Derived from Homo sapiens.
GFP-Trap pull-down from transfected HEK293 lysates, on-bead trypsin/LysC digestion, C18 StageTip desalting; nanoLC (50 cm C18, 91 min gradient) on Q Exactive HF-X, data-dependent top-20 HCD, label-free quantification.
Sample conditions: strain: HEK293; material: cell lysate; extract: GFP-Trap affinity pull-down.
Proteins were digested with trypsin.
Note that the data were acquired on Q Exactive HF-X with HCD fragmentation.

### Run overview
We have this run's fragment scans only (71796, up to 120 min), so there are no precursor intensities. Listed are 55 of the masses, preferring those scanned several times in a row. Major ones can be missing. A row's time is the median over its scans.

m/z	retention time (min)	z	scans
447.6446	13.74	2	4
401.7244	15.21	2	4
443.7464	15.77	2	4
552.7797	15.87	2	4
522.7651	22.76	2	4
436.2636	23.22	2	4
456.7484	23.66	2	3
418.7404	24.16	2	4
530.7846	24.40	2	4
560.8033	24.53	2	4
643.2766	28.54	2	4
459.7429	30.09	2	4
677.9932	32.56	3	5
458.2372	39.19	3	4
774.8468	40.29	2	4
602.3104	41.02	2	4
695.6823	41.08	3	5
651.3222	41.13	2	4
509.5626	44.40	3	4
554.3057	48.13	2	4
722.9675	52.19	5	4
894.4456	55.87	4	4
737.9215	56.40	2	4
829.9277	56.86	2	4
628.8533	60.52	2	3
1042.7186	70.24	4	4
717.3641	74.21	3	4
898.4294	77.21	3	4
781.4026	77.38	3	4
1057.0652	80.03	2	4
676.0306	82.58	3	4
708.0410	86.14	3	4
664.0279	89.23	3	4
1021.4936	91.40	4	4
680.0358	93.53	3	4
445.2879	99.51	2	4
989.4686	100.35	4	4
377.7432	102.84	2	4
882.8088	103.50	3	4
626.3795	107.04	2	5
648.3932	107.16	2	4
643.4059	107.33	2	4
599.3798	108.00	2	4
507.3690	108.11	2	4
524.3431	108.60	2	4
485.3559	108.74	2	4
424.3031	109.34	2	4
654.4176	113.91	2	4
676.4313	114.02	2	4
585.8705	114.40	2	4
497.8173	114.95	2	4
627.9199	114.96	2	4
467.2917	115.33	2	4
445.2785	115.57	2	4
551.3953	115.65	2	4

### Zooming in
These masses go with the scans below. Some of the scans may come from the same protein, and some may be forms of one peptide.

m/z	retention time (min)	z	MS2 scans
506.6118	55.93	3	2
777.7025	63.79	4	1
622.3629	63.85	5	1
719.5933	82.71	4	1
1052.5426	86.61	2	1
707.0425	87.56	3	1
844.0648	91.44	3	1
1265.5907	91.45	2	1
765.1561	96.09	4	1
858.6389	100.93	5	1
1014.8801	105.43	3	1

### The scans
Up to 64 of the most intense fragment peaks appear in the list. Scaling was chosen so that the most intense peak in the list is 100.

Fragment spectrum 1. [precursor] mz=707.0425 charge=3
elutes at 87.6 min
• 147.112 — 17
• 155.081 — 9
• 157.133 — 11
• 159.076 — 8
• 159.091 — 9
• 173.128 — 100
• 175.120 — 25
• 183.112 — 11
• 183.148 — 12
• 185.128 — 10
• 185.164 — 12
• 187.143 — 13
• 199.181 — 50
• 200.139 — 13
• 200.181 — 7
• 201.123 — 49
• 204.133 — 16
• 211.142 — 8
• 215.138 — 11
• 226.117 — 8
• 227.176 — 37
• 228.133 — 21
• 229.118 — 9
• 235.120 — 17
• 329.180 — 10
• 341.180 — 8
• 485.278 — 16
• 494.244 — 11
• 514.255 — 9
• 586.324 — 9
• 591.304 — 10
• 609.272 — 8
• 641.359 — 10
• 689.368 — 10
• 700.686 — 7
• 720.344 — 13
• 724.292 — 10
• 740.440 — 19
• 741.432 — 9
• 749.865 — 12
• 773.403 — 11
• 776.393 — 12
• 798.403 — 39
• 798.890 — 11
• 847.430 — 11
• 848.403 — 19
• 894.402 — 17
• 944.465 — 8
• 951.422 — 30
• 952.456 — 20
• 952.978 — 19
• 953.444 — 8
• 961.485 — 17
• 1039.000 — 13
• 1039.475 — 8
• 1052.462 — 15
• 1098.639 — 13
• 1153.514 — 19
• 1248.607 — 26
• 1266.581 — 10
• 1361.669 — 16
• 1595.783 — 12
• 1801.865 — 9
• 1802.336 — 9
Fragment annotation: 147.112 is y1 | 199.181 is a2 | 200.181 is a2+i | 227.176 is b2 | 228.133 is GGI internal | 494.244 is y4 | 609.272 is y5 | 641.359 is b7 | 724.292 is y6 | 740.440 is b8 | 894.402 is y8 | 951.422 is y9 | 1052.462 is y10 | 1153.514 is y11 | 1248.607 is y12-18 | 1361.669 is y13-18
Candidate: ILATGANVILTTGGIDDMCLK (firm)
Likely also present: TVQVVPHITDAIQEWVMR, charge 3, m/z 708.04; its peaks: 175.120 is y1 | 201.123 is b2 | 329.180 is b3 | 591.304 is y4 | 720.344 is y5 | 848.403 is y6 | 961.485 is y7 | 1595.783 is y13

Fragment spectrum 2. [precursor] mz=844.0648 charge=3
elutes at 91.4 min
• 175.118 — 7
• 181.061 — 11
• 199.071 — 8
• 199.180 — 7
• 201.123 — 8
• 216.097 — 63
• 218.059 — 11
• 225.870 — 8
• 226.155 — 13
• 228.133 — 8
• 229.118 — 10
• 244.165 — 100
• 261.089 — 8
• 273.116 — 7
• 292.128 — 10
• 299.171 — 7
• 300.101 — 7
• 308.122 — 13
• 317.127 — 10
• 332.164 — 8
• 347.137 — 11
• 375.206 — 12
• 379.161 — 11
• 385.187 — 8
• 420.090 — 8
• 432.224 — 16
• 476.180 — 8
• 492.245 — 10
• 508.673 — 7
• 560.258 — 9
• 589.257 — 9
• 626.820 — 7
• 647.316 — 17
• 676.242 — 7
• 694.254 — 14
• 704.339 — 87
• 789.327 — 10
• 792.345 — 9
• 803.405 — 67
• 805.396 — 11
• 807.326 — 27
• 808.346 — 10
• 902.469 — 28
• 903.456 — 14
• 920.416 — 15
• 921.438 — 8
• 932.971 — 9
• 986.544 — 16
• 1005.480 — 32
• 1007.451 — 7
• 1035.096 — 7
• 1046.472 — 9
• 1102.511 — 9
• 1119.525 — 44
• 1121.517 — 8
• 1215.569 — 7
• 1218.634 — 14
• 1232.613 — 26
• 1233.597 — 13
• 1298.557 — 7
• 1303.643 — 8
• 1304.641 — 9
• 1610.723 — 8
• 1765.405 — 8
Fragment annotation: 199.071 is b2-17 | 201.123 is IS internal | 216.097 is b2 | 218.059 is NC internal | 226.155 is y2-18 | 228.133 is LN internal | 244.165 is y2 | 261.089 is ME internal | 273.116 is GSQ internal | 292.128 is GYA internal | 299.171 is ALN internal | 308.122 is SGY internal | 317.127 is NCV internal | 332.164 is SML internal | 347.137 is b3 | 375.206 is y3 | 379.161 is SGYA internal | 432.224 is y4 | 476.180 is b4 | 560.258 is y11^2 | 647.316 is y6 | 676.242 is b6-18 | 694.254 is b6 | 704.339 is y7 | 789.327 is b7-18 | 803.405 is y8 | 807.326 is b7 | 902.469 is y9 | 920.416 is b8 | 1005.480 is y10 | 1007.451 is b9 | 1046.472 is b10-18 | 1102.511 is y11-17 | 1119.525 is y11 | 1215.569 is y12-17 | 1232.613 is y12 | 1298.557 is b12 | 1303.643 is y13 | 1304.641 is y13+i
Candidate: SQMESMLISGYALNCVVGSQGMPK (firm)

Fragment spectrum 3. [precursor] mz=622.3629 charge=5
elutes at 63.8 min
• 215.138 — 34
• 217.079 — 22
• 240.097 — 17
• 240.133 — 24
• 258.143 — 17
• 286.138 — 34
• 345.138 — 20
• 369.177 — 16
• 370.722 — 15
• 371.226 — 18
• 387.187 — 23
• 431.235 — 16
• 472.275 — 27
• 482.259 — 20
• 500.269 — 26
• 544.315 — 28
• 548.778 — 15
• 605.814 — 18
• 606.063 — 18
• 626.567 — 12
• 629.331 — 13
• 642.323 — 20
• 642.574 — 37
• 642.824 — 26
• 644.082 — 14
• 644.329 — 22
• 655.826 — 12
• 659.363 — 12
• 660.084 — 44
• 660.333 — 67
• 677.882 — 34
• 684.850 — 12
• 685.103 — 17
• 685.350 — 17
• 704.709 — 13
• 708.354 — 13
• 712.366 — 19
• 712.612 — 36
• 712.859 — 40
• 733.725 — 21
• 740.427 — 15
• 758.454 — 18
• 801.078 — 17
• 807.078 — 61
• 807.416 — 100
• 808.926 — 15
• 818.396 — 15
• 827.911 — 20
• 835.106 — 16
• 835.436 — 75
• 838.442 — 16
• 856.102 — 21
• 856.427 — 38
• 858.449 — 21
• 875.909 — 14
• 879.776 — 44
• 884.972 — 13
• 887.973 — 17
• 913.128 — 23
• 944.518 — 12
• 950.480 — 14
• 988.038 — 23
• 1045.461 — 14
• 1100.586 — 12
Fragment annotation: 240.133 is b2-18 | 258.143 is b2 | 370.722 is y7^2 | 371.226 is b3 | 431.235 is y4 | 544.315 is y5
Candidate: EKIVAPISDSPKPPPQRVTLTLPVLNAAR (tentative)

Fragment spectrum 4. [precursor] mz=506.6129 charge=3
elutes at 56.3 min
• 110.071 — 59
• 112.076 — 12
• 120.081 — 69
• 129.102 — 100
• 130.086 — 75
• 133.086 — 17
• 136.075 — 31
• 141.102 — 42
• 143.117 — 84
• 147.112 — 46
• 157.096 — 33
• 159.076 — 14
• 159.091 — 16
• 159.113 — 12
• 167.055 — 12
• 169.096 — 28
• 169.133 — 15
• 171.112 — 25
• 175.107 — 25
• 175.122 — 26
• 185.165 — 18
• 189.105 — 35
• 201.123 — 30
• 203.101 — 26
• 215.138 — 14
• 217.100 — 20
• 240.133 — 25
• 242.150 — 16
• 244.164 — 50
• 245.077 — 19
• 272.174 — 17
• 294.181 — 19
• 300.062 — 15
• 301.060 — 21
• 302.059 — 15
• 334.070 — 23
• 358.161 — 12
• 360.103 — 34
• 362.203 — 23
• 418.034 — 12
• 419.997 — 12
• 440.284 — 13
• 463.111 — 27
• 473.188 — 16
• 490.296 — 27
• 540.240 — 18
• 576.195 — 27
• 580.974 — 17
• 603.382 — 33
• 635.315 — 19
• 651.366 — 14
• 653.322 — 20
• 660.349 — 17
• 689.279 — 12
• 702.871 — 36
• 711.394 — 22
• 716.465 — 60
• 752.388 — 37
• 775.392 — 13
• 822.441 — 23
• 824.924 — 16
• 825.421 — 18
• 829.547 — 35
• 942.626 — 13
Fragment annotation: 129.102 is y1-18 | 130.086 is y1-17 | 147.112 is y1 | 189.105 is a2 | 217.100 is b2 | 334.070 is CDD internal | 358.161 is DEL internal | 360.103 is DDE internal | 362.203 is y3 | 463.111 is CDDE internal | 473.188 is DDEL internal | 490.296 is y4 | 576.195 is b5 | 603.382 is y5 | 651.366 is y11^2 | 689.279 is b6 | 702.871 is y12^2 | 716.465 is y6 | 829.547 is y7 | 942.626 is y8
Candidate: ICDDELILIKNTK (firm)
Likely also present: DISHSIVLPAAVSSAHPVPK, charge 4, m/z 507.03; its peaks: 244.164 is y2 | 440.284 is y4 | 540.240 is b5 | 653.322 is b6 | 752.388 is b7 | 822.441 is y8

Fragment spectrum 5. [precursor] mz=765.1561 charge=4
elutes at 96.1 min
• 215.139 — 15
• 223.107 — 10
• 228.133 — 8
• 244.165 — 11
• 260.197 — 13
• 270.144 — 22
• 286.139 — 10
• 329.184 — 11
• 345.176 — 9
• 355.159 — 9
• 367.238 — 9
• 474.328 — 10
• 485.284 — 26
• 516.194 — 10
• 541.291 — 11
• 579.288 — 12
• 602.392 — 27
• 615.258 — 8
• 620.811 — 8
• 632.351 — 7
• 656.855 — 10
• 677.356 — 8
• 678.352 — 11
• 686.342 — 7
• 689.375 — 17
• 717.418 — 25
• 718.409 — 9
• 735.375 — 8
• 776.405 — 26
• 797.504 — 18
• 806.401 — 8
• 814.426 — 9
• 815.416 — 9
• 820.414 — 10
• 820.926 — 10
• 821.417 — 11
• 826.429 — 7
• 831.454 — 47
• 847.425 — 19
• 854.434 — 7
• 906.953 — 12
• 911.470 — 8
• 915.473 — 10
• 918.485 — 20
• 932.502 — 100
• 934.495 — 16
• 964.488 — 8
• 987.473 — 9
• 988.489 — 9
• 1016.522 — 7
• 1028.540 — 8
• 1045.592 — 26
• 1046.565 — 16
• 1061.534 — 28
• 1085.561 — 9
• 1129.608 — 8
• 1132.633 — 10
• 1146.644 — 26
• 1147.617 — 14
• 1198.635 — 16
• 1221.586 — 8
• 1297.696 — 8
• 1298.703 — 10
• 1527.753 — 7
Fragment annotation: 215.139 is TI internal | 260.197 is y2 | 270.144 is b3-18 | 286.139 is GLD internal | 345.176 is b4 | 474.328 is y4 | 541.291 is b6 | 602.392 is y6 | 717.418 is y7 | 814.426 is y8-17 | 820.926 is b16^2 | 826.429 is b9 | 831.454 is y8 | 906.953 is b18^2 | 915.473 is y9-17 | 932.502 is y9 | 1045.592 is y10 | 1085.561 is b11 | 1129.608 is y11-17 | 1146.644 is y11 | 1198.635 is b12 | 1297.696 is b13 | 1298.703 is b13+i | 1527.753 is b15
Candidate: SSLGPVGLDKMLVDDIGDVTITNDGATILK (firm)

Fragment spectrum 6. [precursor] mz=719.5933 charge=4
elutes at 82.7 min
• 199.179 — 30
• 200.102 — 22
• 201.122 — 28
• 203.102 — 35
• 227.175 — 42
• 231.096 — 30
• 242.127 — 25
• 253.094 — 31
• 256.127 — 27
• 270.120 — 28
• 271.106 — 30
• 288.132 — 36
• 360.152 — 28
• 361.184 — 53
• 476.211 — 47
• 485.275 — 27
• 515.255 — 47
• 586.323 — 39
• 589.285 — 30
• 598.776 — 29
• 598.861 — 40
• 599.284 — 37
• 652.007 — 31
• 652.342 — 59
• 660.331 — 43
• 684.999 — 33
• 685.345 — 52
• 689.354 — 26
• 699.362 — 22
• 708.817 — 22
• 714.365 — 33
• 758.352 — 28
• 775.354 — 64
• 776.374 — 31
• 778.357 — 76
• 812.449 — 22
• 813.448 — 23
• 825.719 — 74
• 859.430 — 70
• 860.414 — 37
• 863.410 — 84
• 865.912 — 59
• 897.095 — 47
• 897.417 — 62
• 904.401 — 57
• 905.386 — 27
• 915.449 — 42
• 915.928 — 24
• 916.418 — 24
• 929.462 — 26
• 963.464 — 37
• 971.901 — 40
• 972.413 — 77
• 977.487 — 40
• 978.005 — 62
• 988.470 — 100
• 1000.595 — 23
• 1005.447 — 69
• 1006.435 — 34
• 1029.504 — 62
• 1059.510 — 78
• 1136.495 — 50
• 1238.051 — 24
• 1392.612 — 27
Fragment annotation: 270.120 is b2-18 | 288.132 is b2 | 360.152 is PFD internal | 598.776 is y10^2 | 599.284 is y10^2+i | 684.999 is y17^3 | 778.357 is y13^2 | 825.719 is y21^3 | 859.430 is y7 | 863.410 is y22^3 | 897.095 is y23^3 | 988.470 is y8 | 1059.510 is y9 | 1238.051 is y21^2
Candidate: WTLGFCDERLVPFDHAESTYGLYR (good)

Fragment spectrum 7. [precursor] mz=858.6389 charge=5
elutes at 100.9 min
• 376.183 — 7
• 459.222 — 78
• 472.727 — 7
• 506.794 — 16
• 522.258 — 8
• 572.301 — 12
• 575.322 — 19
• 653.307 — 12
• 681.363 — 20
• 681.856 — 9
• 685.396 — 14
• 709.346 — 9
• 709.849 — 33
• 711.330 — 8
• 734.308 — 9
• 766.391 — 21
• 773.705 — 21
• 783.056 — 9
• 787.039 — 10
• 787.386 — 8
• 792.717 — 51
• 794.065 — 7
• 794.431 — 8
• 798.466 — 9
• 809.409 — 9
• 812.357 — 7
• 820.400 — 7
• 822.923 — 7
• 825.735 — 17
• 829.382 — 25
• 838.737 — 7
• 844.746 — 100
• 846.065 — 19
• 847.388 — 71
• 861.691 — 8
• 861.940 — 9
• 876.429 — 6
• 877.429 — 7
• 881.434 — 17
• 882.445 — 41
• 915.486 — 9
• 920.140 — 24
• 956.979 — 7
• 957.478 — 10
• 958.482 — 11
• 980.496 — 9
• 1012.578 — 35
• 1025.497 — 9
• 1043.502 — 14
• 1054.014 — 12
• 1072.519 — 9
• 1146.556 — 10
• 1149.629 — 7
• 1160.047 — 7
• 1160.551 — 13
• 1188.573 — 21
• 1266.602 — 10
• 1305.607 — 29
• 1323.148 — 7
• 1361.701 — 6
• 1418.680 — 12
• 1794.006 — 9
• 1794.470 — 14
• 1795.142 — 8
Fragment annotation: 376.183 is FDL internal | 459.222 is PVFD internal | 506.794 is y8^2 | 572.301 is PVFDL internal | 575.322 is y9^2 | 681.363 is y11^2 | 734.308 is b7 | 773.705 is y20^3 | 792.717 is y21^3 | 825.735 is y22^3 | 829.382 is b8-18 | 844.746 is y23^3 | 847.388 is b8 | 882.445 is y24^3 | 920.140 is y25^3 | 956.979 is y16^2 | 957.478 is y16^2+i | 1012.578 is y8 | 1025.497 is y17^2 | 1043.502 is b10 | 1054.014 is y18^2 | 1149.629 is y9 | 1160.047 is y20^2 | 1160.551 is y20^2+i | 1188.573 is y21^2 | 1266.602 is y23^2 | 1305.607 is b12 | 1323.148 is y24^2 | 1361.701 is y11 | 1418.680 is b13
Candidate: QAFQGDSIPVFDLLILGVGPDGHTCSLFPDHPLLQEREK (good)

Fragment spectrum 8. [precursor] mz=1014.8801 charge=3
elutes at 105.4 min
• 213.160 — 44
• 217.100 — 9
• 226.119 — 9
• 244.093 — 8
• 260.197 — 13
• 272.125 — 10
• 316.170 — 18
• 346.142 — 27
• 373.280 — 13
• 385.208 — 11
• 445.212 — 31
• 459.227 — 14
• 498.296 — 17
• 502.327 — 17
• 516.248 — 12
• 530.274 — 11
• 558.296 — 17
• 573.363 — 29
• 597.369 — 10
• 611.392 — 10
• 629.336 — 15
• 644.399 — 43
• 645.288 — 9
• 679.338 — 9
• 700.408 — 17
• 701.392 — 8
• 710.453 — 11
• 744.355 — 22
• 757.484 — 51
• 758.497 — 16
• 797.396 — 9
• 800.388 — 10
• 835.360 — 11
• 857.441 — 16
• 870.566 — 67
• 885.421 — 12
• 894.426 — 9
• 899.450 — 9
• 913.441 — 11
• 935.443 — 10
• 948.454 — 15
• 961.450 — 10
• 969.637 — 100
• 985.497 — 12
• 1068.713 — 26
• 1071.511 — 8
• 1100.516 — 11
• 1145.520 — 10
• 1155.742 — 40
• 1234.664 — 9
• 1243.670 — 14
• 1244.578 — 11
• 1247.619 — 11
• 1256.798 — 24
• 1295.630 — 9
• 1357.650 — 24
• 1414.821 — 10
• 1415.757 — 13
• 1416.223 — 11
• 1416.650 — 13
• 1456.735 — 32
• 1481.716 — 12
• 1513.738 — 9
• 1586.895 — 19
Fragment annotation: 213.160 is b2 | 217.100 is LC internal | 244.093 is QD internal | 260.197 is y2 | 272.125 is VGD internal | 316.170 is b3 | 346.142 is LCE internal | 373.280 is y3 | 385.208 is IAAE internal | 445.212 is b4 | 459.227 is LCEL internal | 502.327 is y4 | 558.296 is b5 | 573.363 is y5 | 629.336 is b6 | 644.399 is y6 | 679.338 is b12^2 | 744.355 is b7 | 757.484 is y7 | 857.441 is b8 | 870.566 is y8 | 885.421 is b17-17^2 | 935.443 is b18-18^2 | 969.637 is y9 | 985.497 is b9 | 1068.713 is y10 | 1100.516 is b10 | 1155.742 is y11 | 1234.664 is y24-17^2 | 1256.798 is y12 | 1357.650 is b12 | 1415.757 is y27^2 | 1456.735 is b13 | 1513.738 is b14 | 1586.895 is y16
Candidate: VLCELADLQDKEVGDGTTSVVIIAAELLK (firm)

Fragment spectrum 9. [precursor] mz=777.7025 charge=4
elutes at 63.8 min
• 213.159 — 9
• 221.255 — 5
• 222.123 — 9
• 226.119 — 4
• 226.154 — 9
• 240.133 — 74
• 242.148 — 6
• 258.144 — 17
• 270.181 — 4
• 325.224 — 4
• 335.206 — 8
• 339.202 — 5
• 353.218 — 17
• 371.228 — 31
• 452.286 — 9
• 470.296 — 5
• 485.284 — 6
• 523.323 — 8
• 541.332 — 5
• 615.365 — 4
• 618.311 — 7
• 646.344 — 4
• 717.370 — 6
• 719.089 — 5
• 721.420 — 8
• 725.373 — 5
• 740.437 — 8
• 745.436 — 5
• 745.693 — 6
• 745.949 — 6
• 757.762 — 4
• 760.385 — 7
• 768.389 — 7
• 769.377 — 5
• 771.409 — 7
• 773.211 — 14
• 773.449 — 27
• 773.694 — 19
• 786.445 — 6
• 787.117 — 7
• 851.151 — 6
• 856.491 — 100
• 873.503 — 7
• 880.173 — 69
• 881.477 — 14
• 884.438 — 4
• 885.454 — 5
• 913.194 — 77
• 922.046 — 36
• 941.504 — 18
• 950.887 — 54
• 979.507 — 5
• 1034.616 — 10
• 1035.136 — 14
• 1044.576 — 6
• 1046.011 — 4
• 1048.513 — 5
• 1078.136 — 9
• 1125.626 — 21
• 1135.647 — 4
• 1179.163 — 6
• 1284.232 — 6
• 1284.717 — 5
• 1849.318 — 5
Fragment annotation: 213.159 is IV internal | 226.119 is PQ internal | 226.154 is PK internal | 240.133 is b2-18 | 258.144 is b2 | 353.218 is b3-18 | 371.228 is b3 | 452.286 is b4-18 | 470.296 is b4 | 485.284 is QRVT internal | 523.323 is b5-18 | 541.332 is b5 | 719.089 is y20^3 | 740.437 is y7 | 745.436 is y28^4 | 745.693 is y28^4+i | 745.949 is y28^4+2i | 773.449 is prec-17^4 | 773.694 is prec-17^4+i | 786.445 is y22^3 | 856.491 is y24^3 | 880.173 is y25^3 | 913.194 is y26^3 | 922.046 is y17^2 | 950.887 is y27^3 | 1034.616 is y19^2 | 1078.136 is y20^2 | 1135.647 is y21^2 | 1179.163 is y22^2 | 1284.232 is y24^2
Candidate: EKIVAPISDSPKPPPQRVTLTLPVLNAAR (good)

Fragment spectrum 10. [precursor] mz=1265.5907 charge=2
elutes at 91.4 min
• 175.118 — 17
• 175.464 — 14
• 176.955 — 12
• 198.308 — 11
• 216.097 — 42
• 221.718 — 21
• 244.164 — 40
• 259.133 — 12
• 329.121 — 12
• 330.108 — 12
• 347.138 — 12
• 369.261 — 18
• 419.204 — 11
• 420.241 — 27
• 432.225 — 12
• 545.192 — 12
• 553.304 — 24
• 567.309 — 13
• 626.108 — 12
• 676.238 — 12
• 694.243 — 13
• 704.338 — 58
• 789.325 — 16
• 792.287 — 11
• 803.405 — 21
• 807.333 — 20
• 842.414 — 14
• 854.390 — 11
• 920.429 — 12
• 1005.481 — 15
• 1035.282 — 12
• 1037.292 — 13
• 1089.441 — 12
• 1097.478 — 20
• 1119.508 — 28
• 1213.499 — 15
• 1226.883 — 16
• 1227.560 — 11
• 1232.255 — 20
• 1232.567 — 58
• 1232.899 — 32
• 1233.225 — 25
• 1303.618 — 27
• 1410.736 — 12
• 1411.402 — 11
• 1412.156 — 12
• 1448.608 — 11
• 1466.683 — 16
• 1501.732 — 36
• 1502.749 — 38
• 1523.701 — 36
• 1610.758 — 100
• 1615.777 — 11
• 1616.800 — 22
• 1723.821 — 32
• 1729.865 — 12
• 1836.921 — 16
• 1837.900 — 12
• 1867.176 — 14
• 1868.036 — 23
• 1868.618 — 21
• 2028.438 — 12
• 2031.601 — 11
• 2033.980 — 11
Same neutral mass as scan 2, at another charge and at about the same time. Recurring here: that scan's b8, y2, y4, y7, y8, y10, y11 and y13.
Fragment annotation: 216.097 is b2 | 244.164 is y2 | 329.121 is b3-18 | 330.108 is b3-17 | 347.138 is b3 | 432.225 is y4 | 545.192 is b5-18 | 676.238 is b6-18 | 694.243 is b6 | 704.338 is y7 | 789.325 is b7-18 | 803.405 is y8 | 807.333 is b7 | 920.429 is b8 | 1005.481 is y10 | 1119.508 is y11 | 1303.618 is y13 | 1466.683 is y14 | 1523.701 is y15 | 1610.758 is y16 | 1723.821 is y17 | 1836.921 is y18
Candidate: SQMESMLISGYALNCVVGSQGMPK (firm)

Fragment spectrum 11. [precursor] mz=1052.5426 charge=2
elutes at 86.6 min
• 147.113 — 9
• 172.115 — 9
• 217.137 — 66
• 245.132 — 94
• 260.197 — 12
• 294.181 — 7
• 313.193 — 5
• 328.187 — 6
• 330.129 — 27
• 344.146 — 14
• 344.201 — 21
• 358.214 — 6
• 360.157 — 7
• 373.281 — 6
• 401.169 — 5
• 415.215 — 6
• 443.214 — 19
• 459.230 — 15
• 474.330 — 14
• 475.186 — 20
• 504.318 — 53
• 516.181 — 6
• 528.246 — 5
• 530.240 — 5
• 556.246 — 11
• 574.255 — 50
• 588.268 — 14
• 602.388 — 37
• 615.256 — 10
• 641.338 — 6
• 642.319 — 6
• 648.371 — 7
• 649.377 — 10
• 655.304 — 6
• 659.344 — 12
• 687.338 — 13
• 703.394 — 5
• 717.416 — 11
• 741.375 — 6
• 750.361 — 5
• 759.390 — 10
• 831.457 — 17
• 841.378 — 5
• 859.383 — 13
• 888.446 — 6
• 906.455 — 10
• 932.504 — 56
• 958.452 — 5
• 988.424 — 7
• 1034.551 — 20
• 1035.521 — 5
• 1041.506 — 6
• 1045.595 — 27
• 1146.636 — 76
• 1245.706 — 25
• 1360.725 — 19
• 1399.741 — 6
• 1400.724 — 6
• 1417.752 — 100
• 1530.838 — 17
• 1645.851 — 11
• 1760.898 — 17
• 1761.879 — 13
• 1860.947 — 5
Relative to scan 5, the neutral mass is about 953.52 Da lighter. The peaks in common include that scan's y2, y4, y6, y7, y8, y9, y10 and y11.
Fragment annotation: 147.113 is y1 | 217.137 is a2 | 245.132 is b2 | 260.197 is y2 | 328.187 is LVD internal | 330.129 is VDD internal | 344.146 is DDI internal | 344.201 is b3 | 373.281 is y3 | 401.169 is DDIG internal | 443.214 is LVDD internal | 459.230 is b4 | 474.330 is y4 | 556.246 is b5-18 | 574.255 is b5 | 602.388 is y6 | 659.344 is a6 | 687.338 is b6 | 717.416 is y7 | 831.457 is y8 | 841.378 is b8-18 | 859.383 is b8 | 932.504 is y9 | 958.452 is b9 | 1045.595 is y10 | 1146.636 is y11 | 1245.706 is y12 | 1360.725 is y13 | 1399.741 is y14-18 | 1400.724 is y14-17 | 1417.752 is y14 | 1530.838 is y15 | 1645.851 is y16 | 1760.898 is y17
Candidate: MLVDDIGDVTITNDGATILK (firm)

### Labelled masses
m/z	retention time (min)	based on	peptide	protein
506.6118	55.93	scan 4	ICDDELILIKNTK	TCP1
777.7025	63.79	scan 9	EKIVAPISDSPKPPPQRVTLTLPVLNAAR	PGLS
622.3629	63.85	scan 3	EKIVAPISDSPKPPPQRVTLTLPVLNAAR (uncertain)	PGLS, if the peptide is right
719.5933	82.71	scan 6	WTLGFCDERLVPFDHAESTYGLYR	PGLS
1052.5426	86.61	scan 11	MLVDDIGDVTITNDGATILK	TCP1
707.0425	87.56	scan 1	ILATGANVILTTGGIDDMCLK	TCP1
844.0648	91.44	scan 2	SQMESMLISGYALNCVVGSQGMPK	TCP1
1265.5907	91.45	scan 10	SQMESMLISGYALNCVVGSQGMPK	TCP1
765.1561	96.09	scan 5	SSLGPVGLDKMLVDDIGDVTITNDGATILK	TCP1
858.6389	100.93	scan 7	QAFQGDSIPVFDLLILGVGPDGHTCSLFPDHPLLQEREK	PGLS
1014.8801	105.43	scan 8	VLCELADLQDKEVGDGTTSVVIIAAELLK	TCP1

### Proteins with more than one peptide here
- Scans 1, 2, 4, 5, 8, 10 and 11: 6 peptides of T-complex protein 1 subunit alpha (TCP1, P17987). These scans cover residues 34-63, 74-102, 204-227, 278-298 and 356-368 of its 556 residues.
- Scans 6, 7 and 9: 3 peptides of 6-phosphogluconolactonase (PGLS, O95336). These scans cover residues 73-96 and 132-197 of its 258 residues. Scan 3 may belong here too.